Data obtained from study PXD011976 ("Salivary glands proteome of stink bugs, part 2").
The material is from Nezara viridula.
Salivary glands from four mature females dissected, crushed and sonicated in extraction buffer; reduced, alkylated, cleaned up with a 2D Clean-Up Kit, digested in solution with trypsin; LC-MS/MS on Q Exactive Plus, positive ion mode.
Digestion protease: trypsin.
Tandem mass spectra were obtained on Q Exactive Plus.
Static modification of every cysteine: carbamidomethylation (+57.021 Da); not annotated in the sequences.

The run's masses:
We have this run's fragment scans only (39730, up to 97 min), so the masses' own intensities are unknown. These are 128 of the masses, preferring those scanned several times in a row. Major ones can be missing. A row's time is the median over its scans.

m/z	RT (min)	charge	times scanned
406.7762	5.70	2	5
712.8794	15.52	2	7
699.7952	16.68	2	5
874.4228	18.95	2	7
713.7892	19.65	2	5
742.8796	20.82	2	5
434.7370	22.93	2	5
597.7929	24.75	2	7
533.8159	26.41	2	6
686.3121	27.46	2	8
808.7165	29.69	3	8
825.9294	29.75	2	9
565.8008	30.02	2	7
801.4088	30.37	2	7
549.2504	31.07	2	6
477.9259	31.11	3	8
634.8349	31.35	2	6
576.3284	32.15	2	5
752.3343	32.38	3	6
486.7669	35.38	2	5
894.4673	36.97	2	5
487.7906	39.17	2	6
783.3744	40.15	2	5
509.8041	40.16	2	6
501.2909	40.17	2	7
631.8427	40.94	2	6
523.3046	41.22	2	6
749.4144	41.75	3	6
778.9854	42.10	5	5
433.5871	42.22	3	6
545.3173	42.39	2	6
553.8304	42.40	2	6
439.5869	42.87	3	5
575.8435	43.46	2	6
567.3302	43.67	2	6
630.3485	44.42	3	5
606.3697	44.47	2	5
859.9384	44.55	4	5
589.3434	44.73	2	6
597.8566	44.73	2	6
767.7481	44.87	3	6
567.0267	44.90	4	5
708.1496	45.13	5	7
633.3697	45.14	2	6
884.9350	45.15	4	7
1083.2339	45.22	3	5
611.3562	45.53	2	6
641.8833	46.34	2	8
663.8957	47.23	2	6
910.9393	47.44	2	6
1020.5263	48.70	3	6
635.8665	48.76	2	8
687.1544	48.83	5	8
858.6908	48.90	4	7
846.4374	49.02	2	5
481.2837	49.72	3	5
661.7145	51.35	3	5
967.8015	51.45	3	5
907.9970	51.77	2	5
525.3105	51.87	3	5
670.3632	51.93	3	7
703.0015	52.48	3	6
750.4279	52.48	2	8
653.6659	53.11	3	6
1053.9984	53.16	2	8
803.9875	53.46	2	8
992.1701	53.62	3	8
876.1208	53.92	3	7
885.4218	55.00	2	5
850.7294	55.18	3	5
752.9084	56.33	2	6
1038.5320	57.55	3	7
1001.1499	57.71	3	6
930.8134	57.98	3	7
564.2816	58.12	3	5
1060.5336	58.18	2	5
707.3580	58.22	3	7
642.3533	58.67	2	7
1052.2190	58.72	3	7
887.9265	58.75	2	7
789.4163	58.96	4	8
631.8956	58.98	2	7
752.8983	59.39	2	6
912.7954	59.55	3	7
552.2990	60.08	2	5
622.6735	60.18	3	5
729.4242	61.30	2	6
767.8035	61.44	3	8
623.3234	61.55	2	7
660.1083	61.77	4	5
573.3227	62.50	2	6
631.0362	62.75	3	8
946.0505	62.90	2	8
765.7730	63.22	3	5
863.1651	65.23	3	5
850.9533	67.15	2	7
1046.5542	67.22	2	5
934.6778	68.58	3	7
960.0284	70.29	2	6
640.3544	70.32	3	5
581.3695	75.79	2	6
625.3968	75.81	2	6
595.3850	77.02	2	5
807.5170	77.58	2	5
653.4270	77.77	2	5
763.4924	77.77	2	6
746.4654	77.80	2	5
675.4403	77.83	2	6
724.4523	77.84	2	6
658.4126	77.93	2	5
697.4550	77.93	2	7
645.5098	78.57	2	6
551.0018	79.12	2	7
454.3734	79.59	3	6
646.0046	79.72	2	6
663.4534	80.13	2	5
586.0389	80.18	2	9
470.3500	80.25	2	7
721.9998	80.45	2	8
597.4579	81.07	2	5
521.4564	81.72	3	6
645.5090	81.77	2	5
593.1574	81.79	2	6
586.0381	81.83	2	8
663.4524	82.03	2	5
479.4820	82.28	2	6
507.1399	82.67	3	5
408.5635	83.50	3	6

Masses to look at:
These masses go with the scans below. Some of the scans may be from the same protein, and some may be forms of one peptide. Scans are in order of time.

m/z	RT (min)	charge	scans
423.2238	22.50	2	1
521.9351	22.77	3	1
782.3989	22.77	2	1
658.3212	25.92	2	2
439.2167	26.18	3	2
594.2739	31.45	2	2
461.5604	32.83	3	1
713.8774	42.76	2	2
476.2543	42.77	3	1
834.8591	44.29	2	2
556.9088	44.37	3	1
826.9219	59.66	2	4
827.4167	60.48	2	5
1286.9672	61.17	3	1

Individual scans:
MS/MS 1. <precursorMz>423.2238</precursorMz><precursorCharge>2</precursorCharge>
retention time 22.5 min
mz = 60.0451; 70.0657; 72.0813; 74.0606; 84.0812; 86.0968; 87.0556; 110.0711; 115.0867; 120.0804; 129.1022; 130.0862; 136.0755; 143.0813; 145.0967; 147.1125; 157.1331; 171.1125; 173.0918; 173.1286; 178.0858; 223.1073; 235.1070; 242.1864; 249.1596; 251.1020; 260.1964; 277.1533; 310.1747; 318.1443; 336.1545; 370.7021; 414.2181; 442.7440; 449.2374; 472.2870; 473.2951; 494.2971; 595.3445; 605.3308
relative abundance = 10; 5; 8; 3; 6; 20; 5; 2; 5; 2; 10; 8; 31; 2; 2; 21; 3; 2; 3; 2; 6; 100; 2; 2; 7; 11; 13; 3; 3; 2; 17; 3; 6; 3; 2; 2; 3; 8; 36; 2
Suggested sequence: SYTAYLK
Reliability: 95%
Peak labels: 147.1125 y1 | 260.1964 y2 | 494.2971 y4 | 595.3445 y5 | 251.1020 b2 | 129.1022 y1-H2O | 130.0862 y1-NH3 | 242.1864 y2-H2O | 370.7021 y6-H2O 2+ | 60.0451 a1 | 223.1073 a2 | 414.2181 parent-H2O 2+ | 145.0967 int(TA-CO) | 173.0918 int(TA) | 235.1070 int(AY) | 249.1596 int(YL-CO) | 277.1533 int(YL) | 318.1443 int(YTA-H2O) | 336.1545 int(YTA) | 449.2374 int(TAYL) | 74.0606 imm. T | 84.0812 imm. K-NH3 | 86.0968 imm. L/I | 136.0755 imm. Y

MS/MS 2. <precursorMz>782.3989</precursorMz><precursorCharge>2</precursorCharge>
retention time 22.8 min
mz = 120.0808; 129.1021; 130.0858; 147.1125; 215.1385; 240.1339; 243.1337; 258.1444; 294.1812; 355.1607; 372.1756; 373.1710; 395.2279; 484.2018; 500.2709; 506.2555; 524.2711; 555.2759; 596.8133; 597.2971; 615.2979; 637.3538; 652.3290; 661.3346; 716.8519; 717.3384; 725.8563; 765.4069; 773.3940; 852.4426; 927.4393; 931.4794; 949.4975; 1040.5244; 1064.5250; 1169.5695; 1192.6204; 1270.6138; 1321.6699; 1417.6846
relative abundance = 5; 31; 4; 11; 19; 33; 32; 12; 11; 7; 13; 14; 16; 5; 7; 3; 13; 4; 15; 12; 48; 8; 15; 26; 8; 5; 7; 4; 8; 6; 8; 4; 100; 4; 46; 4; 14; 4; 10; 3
Suggested sequence: LEEKDPSQIETFK
Reliability: 99%
Peak labels: 147.1125 y1 | 294.1812 y2 | 395.2279 y3 | 524.2711 y4 | 637.3538 y5 | 765.4069 y6 | 852.4426 y7 | 949.4975 y8 | 1064.5250 y9 | 1192.6204 y10 | 596.8133 y10 2+ | 1321.6699 y11 | 661.3346 y11 2+ | 725.8563 y12 2+ | 243.1337 b2 | 372.1756 b3 | 500.2709 b4 | 615.2979 b5 | 927.4393 b8 | 1040.5244 b9 | 1169.5695 b10 | 1270.6138 b11 | 1417.6846 b12 | 129.1021 y1-H2O | 130.0858 y1-NH3 | 506.2555 y4-H2O | 931.4794 y8-H2O | 652.3290 y11-H2O 2+ | 716.8519 y12-H2O 2+ | 717.3384 y12-NH3 2+ | 215.1385 a2 | 773.3940 parent-H2O 2+ | 240.1339 int(EK-H2O) | 258.1444 int(EK) | 355.1607 int(EKD-H2O) | 373.1710 int(EKD) | 555.2759 int(PSQIE) | 120.0808 imm. F

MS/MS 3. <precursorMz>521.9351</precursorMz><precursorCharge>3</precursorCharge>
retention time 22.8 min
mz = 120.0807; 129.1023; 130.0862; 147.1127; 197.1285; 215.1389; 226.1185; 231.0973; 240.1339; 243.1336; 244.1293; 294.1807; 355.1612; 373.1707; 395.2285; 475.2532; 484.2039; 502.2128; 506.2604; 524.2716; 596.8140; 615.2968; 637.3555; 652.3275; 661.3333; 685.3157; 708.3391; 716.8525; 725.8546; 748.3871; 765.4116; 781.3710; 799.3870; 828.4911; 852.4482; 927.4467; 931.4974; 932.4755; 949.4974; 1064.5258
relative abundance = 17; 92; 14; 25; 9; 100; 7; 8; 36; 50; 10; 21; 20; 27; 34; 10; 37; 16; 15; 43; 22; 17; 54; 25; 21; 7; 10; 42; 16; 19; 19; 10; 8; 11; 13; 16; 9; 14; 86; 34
The same neutral mass as scan 2, in a different charge state and at about the same time. Recurring here: that scan's y5, y6, y7, y8, y9, y10 2+, y11 2+ and y12 2+.
Suggested sequence: LEEKDPSQIETFK
Reliability: 99%
Peak labels: 147.1127 y1 | 294.1807 y2 | 395.2285 y3 | 524.2716 y4 | 637.3555 y5 | 765.4116 y6 | 852.4482 y7 | 949.4974 y8 | 475.2532 y8 2+ | 1064.5258 y9 | 596.8140 y10 2+ | 661.3333 y11 2+ | 725.8546 y12 2+ | 243.1336 b2 | 615.2968 b5 | 799.3870 b7 | 927.4467 b8 | 129.1023 y1-H2O | 130.0862 y1-NH3 | 506.2604 y4-H2O | 748.3871 y6-NH3 | 932.4755 y8-NH3 | 652.3275 y11-H2O 2+ | 716.8525 y12-H2O 2+ | 781.3710 b7-H2O | 215.1389 a2 | 231.0973 int(ET) | 244.1293 int(KD) | 355.1612 int(EKD-H2O) | 373.1707 int(EKD) | 502.2128 int(EEKD) | 120.0807 imm. F

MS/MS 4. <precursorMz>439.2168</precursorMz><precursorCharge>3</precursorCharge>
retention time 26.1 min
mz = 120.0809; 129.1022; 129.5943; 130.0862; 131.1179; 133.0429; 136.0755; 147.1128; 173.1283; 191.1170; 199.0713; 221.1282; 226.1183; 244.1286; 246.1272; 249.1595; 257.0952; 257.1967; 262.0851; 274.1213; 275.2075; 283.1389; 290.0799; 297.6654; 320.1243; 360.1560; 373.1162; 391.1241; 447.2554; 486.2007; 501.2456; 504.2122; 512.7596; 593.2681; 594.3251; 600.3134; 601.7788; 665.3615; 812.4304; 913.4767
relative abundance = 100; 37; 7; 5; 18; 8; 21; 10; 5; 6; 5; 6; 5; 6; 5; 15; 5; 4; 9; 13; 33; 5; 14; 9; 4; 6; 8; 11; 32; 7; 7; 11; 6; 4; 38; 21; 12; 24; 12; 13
Suggested sequence: LCETFAFGDKK
Reliability: 99%
Peak labels: 147.1128 y1 | 275.2075 y2 | 447.2554 y4 | 594.3251 y5 | 297.6654 y5 2+ | 665.3615 y6 | 812.4304 y7 | 913.4767 y8 | 601.7788 y10 2+ | 274.1213 b2 | 504.2122 b4 | 129.1022 y1-H2O | 130.0862 y1-NH3 | 257.1967 y2-H2O | 129.5943 y2-NH3 2+ | 512.7596 y9-H2O 2+ | 593.2681 y10-NH3 2+ | 486.2007 b4-H2O | 246.1272 a2 | 244.1286 int(DK) | 262.0851 int(CE-CO) | 290.0799 int(CE) | 320.1243 int(FGD) | 120.0809 imm. F | 133.0429 imm. C(cam)

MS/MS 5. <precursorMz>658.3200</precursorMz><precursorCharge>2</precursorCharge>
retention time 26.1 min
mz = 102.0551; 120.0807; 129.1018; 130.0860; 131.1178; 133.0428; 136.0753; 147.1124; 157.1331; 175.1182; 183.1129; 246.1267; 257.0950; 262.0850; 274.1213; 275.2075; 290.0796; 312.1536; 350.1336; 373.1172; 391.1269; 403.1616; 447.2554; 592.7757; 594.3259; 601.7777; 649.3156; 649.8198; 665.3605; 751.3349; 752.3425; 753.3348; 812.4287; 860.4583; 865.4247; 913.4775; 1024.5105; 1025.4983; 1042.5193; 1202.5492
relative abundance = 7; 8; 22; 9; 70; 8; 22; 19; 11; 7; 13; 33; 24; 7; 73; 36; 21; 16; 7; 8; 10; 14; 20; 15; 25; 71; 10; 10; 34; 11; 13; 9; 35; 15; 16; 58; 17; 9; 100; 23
The same neutral mass as scan 4, at another charge and at about the same time. Shared peaks include that scan's y1, y2, y4, y5, y6, y7, y8 and y10 2+.
Suggested sequence: LCETFAFGDKK
Reliability: 99%
Peak labels: 147.1124 y1 | 275.2075 y2 | 447.2554 y4 | 594.3259 y5 | 665.3605 y6 | 812.4287 y7 | 913.4775 y8 | 1042.5193 y9 | 1202.5492 y10 | 601.7777 y10 2+ | 274.1213 b2 | 403.1616 b3 | 129.1018 y1-H2O | 130.0860 y1-NH3 | 1024.5105 y9-H2O | 1025.4983 y9-NH3 | 592.7757 y10-H2O 2+ | 246.1267 a2 | 649.3156 parent-H2O 2+ | 262.0850 int(CE-CO) | 290.0796 int(CE) | 373.1172 int(CET-H2O) | 391.1269 int(CET) | 102.0551 imm. E | 120.0807 imm. F | 133.0428 imm. C(cam) | 649.8198 parent-H2O 2+ isotope

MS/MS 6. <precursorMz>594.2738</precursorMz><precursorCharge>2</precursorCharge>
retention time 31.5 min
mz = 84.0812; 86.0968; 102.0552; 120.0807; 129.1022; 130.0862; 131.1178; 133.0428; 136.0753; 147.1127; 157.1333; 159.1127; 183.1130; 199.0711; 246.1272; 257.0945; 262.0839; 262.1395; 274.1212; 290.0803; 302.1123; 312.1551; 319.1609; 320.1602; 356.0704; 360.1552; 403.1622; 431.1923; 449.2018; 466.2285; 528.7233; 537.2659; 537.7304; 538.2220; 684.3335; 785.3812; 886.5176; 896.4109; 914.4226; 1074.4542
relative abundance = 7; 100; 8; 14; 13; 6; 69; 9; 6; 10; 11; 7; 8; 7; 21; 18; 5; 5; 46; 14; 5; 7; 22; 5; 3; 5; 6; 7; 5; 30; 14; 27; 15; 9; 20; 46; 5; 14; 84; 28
Relative to scan 5, the neutral mass is about 128.09 Da lighter. Recurring here: scan 5's b2, b3 and y1. Moved by the same mass: that scan's y4 to 319.1609 (y3 here), y5 to 466.2285 (y4 here), y6 to 537.2659 (y5 here), y7 to 684.3335 (y6 here), y8 to 785.3812 (y7 here).
Suggested sequence: LCETFAFGDK
Reliability: 99%
Peak labels: 147.1127 y1 | 262.1395 y2 | 319.1609 y3 | 466.2285 y4 | 537.2659 y5 | 684.3335 y6 | 785.3812 y7 | 914.4226 y8 | 1074.4542 y9 | 537.7304 y9 2+ | 274.1212 b2 | 403.1622 b3 | 129.1022 y1-H2O | 130.0862 y1-NH3 | 449.2018 y4-NH3 | 896.4109 y8-H2O | 528.7233 y9-H2O 2+ | 246.1272 a2 | 262.0839 int(CE-CO) | 290.0803 int(CE) | 320.1602 int(TFA) | 84.0812 imm. K-NH3 | 86.0968 imm. L/I | 102.0552 imm. E | 120.0807 imm. F | 133.0428 imm. C(cam)

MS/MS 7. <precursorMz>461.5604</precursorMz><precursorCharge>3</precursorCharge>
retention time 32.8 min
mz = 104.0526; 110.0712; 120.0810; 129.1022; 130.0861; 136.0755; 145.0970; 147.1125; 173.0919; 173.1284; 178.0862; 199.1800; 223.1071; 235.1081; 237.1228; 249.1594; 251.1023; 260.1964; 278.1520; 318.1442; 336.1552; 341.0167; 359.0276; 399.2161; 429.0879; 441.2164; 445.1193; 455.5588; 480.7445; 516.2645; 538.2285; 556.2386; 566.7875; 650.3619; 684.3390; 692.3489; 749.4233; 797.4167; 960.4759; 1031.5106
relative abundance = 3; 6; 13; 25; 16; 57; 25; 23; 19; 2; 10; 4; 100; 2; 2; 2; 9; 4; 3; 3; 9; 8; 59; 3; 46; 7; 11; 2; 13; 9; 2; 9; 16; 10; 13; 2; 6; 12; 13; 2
Relative to scan 1, this peptide measures about 537.23 Da heavier. The peaks in common include that scan's b2 and y1. Shifted by that mass: scan 1's y2 to 797.4167 (y6 here), y4 to 1031.5106 (y8 here).
Suggested sequence: SYTAYLKDYMK
Reliability: 99%
Peak labels: 147.1125 y1 | 278.1520 y2 | 441.2164 y3 | 556.2386 y4 | 684.3390 y5 | 797.4167 y6 | 399.2161 y6 2+ | 960.4759 y7 | 480.7445 y7 2+ | 1031.5106 y8 | 516.2645 y8 2+ | 566.7875 y9 2+ | 251.1023 b2 | 129.1022 y1-H2O | 130.0861 y1-NH3 | 538.2285 y4-H2O | 223.1071 a2 | 455.5588 parent-H2O 3+ | 145.0970 int(TA-CO) | 173.0919 int(TA) | 235.1081 int(AY) | 318.1442 int(YTA-H2O) | 336.1552 int(YTA) | 104.0526 imm. M | 136.0755 imm. Y

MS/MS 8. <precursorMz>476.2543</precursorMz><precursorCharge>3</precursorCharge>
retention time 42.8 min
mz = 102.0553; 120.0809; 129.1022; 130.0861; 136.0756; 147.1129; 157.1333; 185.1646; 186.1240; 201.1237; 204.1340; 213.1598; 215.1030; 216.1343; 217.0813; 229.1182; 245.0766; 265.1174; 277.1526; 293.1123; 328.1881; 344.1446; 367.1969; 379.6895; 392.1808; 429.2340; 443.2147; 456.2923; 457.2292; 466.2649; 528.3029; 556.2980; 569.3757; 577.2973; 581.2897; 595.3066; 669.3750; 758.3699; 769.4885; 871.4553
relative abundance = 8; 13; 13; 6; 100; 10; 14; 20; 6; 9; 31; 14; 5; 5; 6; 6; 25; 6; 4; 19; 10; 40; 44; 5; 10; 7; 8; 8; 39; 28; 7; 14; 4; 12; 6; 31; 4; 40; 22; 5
Suggested sequence: LVDEVLYEVYGK
Reliability: 99%
Peak labels: 147.1129 y1 | 204.1340 y2 | 367.1969 y3 | 466.2649 y4 | 595.3066 y5 | 758.3699 y6 | 379.6895 y6 2+ | 871.4553 y7 | 213.1598 b2 | 328.1881 b3 | 457.2292 b4 | 556.2980 b5 | 669.3750 b6 | 129.1022 y1-H2O | 130.0861 y1-NH3 | 186.1240 y2-H2O | 577.2973 y5-H2O | 185.1646 a2 | 429.2340 a4 | 528.3029 a5 | 201.1237 int(EV-CO) | 215.1030 int(VD) | 217.0813 int(DE-CO) | 229.1182 int(EV) | 245.0766 int(DE) | 265.1174 int(YE-CO) | 277.1526 int(LY) | 293.1123 int(YE) | 344.1446 int(VDE) | 392.1808 int(YEV) | 443.2147 int(VDEV) | 102.0553 imm. E | 136.0756 imm. Y

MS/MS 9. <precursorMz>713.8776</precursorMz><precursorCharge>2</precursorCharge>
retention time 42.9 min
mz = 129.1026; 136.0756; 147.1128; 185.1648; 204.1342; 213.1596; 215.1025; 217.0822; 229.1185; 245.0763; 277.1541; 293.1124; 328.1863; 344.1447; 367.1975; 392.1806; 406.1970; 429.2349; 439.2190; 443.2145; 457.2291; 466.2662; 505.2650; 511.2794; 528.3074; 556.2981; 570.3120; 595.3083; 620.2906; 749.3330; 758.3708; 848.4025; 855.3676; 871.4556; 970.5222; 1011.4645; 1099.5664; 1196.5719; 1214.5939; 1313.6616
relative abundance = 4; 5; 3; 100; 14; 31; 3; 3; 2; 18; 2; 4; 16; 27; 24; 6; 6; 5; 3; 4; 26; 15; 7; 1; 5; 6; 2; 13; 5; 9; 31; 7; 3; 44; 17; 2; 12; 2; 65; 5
The same neutral mass as scan 8, in a different charge state and at about the same time. The peaks in common include scan 8's b5, y1, y2, y3, y4, y5, y6 and y7.
Suggested sequence: LVDEVLYEVYGK
Reliability: 99%
Peak labels: 147.1128 y1 | 204.1342 y2 | 367.1975 y3 | 466.2662 y4 | 595.3083 y5 | 758.3708 y6 | 871.4556 y7 | 970.5222 y8 | 1099.5664 y9 | 1214.5939 y10 | 1313.6616 y11 | 213.1596 b2 | 328.1863 b3 | 457.2291 b4 | 556.2981 b5 | 129.1026 y1-H2O | 1196.5719 y10-H2O | 439.2190 b4-H2O | 185.1648 a2 | 429.2349 a4 | 215.1025 int(VD) | 217.0822 int(DE-CO) | 229.1185 int(EV) | 245.0763 int(DE) | 277.1541 int(LY) | 293.1124 int(YE) | 344.1447 int(VDE) | 392.1806 int(YEV) | 406.1970 int(LYE) | 443.2145 int(VDEV) | 505.2650 int(EVLY) | 136.0756 imm. Y

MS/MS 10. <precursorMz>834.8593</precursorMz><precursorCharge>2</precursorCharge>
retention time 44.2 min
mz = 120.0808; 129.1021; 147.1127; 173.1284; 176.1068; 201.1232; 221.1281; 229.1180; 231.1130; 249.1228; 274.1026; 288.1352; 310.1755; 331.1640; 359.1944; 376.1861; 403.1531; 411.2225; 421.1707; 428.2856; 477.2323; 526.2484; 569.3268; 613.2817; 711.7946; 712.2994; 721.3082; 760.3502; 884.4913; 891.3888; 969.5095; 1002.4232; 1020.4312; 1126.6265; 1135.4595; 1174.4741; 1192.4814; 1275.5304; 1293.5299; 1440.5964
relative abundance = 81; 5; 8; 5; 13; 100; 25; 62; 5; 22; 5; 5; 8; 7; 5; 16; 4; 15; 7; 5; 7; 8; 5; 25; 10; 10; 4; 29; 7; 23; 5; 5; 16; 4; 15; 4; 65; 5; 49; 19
Suggested sequence: DIFTGDEMFSDTYK
Reliability: 99%
Peak labels: 147.1127 y1 | 310.1755 y2 | 411.2225 y3 | 526.2484 y4 | 613.2817 y5 | 760.3502 y6 | 891.3888 y7 | 1020.4312 y8 | 1135.4595 y9 | 1192.4814 y10 | 1293.5299 y11 | 1440.5964 y12 | 229.1180 b2 | 376.1861 b3 | 477.2323 b4 | 129.1021 y1-H2O | 1002.4232 y8-H2O | 1174.4741 y10-H2O | 711.7946 y12-H2O 2+ | 201.1232 a2 | 221.1281 int(FT-CO) | 231.1130 int(FT-H2O) | 249.1228 int(FT) | 274.1026 int(TGD) | 421.1707 int(FTGD) | 120.0808 imm. F | 712.2994 y12-H2O 2+ isotope

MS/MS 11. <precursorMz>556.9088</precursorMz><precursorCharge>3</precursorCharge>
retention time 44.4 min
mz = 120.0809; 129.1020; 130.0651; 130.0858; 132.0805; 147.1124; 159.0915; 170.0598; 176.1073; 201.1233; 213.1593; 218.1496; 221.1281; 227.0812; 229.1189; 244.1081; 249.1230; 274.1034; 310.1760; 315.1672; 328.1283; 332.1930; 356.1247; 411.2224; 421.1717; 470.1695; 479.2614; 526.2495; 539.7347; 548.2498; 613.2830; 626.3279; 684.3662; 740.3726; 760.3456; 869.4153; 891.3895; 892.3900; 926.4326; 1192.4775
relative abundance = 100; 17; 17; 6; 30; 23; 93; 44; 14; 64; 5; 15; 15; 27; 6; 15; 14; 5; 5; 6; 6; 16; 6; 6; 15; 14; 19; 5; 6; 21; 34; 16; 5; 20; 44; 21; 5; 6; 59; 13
Same neutral mass as scan 10, in a different charge state and at about the same time. Recurring here: that scan's y1, y2, y3, y4, y5, y6, y7 and y10.
Suggested sequence: DIFTGDEMFSDTYK
Reliability: 99%
Peak labels: 147.1124 y1 | 310.1760 y2 | 411.2224 y3 | 526.2495 y4 | 613.2830 y5 | 760.3456 y6 | 891.3895 y7 | 1192.4775 y10 | 229.1189 b2 | 129.1020 y1-H2O | 130.0858 y1-NH3 | 201.1233 a2 | 274.1034 int(TGD) | 421.1717 int(FTGD) | 120.0809 imm. F

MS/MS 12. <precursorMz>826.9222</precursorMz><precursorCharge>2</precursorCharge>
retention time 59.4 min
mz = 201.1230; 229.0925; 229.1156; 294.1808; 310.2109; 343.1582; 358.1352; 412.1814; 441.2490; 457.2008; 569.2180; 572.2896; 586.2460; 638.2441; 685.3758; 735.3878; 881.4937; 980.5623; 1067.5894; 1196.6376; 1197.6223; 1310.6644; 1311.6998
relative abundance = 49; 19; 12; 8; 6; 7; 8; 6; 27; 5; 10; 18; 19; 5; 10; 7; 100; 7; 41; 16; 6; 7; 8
Suggested sequence: DINNESVPVLMFFK
Reliability: 99%
Peak labels: 294.1808 y2 | 441.2490 y3 | 572.2896 y4 | 685.3758 y5 | 881.4937 y7 | 980.5623 y8 | 1067.5894 y9 | 1196.6376 y10 | 229.1156 b2 | 343.1582 b3 | 457.2008 b4 | 586.2460 b5 | 569.2180 b5-NH3 | 201.1230 a2 | 229.0925 int(NN) | 310.2109 int(PVL) | 358.1352 int(NNE) | 735.3878 int(PVLMFF)

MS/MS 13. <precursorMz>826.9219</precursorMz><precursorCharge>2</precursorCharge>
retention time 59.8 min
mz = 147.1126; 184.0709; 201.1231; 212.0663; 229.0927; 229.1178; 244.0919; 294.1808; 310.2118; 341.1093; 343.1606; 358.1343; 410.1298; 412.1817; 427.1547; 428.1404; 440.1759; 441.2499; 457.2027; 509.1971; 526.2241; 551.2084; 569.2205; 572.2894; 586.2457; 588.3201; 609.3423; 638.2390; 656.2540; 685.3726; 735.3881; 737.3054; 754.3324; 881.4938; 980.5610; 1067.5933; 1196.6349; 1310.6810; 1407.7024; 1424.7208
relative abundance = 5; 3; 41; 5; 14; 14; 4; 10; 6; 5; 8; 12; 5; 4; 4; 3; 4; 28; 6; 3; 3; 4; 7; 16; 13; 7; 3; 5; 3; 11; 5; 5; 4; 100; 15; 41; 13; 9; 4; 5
The same precursor as scan 12 and at about the same time. The peaks in common include that scan's y2, y3, y4, y5, y7, y8, y9 and y10.
Suggested sequence: DINNESVPVLMFFK
Reliability: 99%
Peak labels: 147.1126 y1 | 294.1808 y2 | 441.2499 y3 | 572.2894 y4 | 685.3726 y5 | 881.4938 y7 | 980.5610 y8 | 1067.5933 y9 | 1196.6349 y10 | 1310.6810 y11 | 1424.7208 y12 | 229.1178 b2 | 343.1606 b3 | 457.2027 b4 | 586.2457 b5 | 1407.7024 y12-NH3 | 440.1759 b4-NH3 | 569.2205 b5-NH3 | 656.2540 b6-NH3 | 754.3324 b7-H2O | 201.1231 a2 | 229.0927 int(NN) | 244.0919 int(NE) | 310.2118 int(PVL) | 358.1343 int(NNE) | 588.3201 int(PVLMF) | 735.3881 int(PVLMFF)

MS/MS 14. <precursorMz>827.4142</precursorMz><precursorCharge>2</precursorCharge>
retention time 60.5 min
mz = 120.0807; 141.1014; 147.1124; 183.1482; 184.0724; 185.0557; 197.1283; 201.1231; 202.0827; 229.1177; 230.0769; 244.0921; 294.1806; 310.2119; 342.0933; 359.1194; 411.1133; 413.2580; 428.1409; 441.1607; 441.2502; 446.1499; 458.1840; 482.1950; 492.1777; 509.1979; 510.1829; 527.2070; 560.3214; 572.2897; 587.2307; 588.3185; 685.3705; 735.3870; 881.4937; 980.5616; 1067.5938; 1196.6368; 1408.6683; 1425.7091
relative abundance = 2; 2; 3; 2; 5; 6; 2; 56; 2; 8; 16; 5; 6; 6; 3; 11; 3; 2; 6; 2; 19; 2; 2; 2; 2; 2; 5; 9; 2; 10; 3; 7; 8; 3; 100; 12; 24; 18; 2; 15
Against scan 12, this peptide measures about 0.98 Da heavier. Shared peaks include that scan's y2, y3, y4, y5, y7, y8, y9 and y10. Shifted by that mass: scan 12's b4 to 458.1840, b5 to 587.2307.
Suggested sequence: DINN[Deamidated]ESVPVLMFFK
Reliability: 65%
Lower-ranked matches: DIN[Deamidated]NESVPVLMFFK (confidence 35%)
Peak labels (best match): 147.1124 y1 | 294.1806 y2 | 441.2502 y3 | 572.2897 y4 | 685.3705 y5 | 881.4937 y7 | 980.5616 y8 | 1067.5938 y9 | 1196.6368 y10 | 1425.7091 y12 | 229.1177 b2 | 458.1840 b4 | 587.2307 b5 | 1408.6683 y12-NH3 | 441.1607 b4-NH3 | 201.1231 a2 | 197.1283 int(VP) | 202.0827 int(NN[Deamidated]-CO) | 230.0769 int(NN[Deamidated]) | 310.2119 int(PVL) | 359.1194 int(NN[Deamidated]E) | 446.1499 int(NN[Deamidated]ES) | 588.3185 int(PVLMF) | 735.3870 int(PVLMFF) | 120.0807 imm. F

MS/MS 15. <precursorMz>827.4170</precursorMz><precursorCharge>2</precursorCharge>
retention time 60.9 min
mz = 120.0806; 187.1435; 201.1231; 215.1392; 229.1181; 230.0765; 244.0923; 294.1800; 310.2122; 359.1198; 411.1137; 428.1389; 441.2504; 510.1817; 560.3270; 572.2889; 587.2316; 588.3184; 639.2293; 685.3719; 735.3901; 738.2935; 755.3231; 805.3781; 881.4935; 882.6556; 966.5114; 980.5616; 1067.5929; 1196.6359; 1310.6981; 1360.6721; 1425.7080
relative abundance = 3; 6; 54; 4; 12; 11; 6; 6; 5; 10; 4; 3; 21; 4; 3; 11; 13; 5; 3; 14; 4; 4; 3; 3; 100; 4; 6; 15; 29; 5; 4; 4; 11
Relative to scan 12, the neutral mass is about 0.99 Da heavier. Recurring here: that scan's y2, y3, y4, y5, y7, y8, y9 and y10. Shifted by that mass: that scan's b5 to 587.2316.
Suggested sequence: DIN[Deamidated]NESVPVLMFFK
Reliability: 85%
Lower-ranked matches: DINN[Deamidated]ESVPVLMFFK (confidence 15%)
Peak labels (best match): 294.1800 y2 | 441.2504 y3 | 572.2889 y4 | 685.3719 y5 | 881.4935 y7 | 980.5616 y8 | 1067.5929 y9 | 1196.6359 y10 | 1425.7080 y12 | 229.1181 b2 | 587.2316 b5 | 755.3231 b7-H2O | 201.1231 a2 | 230.0765 int(N[Deamidated]N) | 244.0923 int(NE) | 310.2122 int(PVL) | 359.1198 int(N[Deamidated]NE) | 588.3184 int(PVLMF) | 735.3901 int(PVLMFF) | 120.0806 imm. F

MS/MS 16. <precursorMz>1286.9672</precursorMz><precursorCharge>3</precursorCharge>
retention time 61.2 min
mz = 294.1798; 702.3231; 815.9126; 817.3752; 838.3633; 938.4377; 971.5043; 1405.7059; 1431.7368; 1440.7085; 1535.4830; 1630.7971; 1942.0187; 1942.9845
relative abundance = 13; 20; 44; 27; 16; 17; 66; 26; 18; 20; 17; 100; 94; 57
Suggested sequence: unknown

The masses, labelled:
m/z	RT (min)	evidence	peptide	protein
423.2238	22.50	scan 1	SYTAYLK	Translationally-controlled tumor protein homolog (A0A9P0ME22)
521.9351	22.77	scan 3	LEEKDPSQIETFK	Translationally-controlled tumor protein homolog (A0A9P0ME22)
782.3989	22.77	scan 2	LEEKDPSQIETFK	Translationally-controlled tumor protein homolog (A0A9P0ME22)
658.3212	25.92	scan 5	LCETFAFGDKK	Translationally-controlled tumor protein homolog (A0A9P0ME22)
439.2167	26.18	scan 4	LCETFAFGDKK	Translationally-controlled tumor protein homolog (A0A9P0ME22)
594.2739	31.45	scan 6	LCETFAFGDK	Translationally-controlled tumor protein homolog (A0A9P0ME22)
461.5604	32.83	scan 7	SYTAYLKDYMK	Translationally-controlled tumor protein homolog (A0A9P0ME22)
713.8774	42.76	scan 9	LVDEVLYEVYGK	Translationally-controlled tumor protein homolog (A0A9P0ME22)
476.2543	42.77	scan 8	LVDEVLYEVYGK	Translationally-controlled tumor protein homolog (A0A9P0ME22)
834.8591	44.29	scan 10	DIFTGDEMFSDTYK	Translationally-controlled tumor protein homolog (A0A9P0ME22)
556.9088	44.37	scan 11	DIFTGDEMFSDTYK	Translationally-controlled tumor protein homolog (A0A9P0ME22)
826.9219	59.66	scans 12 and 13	DINNESVPVLMFFK	Translationally-controlled tumor protein homolog (A0A9P0ME22)
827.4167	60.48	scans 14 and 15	DIN[Deamidated]NESVPVLMFFK (site uncertain)	Translationally-controlled tumor protein homolog (A0A9P0ME22)
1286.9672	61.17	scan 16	unknown	-

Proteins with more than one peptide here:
- Scans 1, 2, 3, 4, 5, 6, 7, 8, 9, 10, 11, 12, 13, 14 and 15: 8 peptides of Translationally-controlled tumor protein homolog (NEZAVI_LOCUS6380, A0A9P0ME22). These scans cover residues 6-19, 22-33, 74-95, 101-113 and 151-164 of its 172 residues.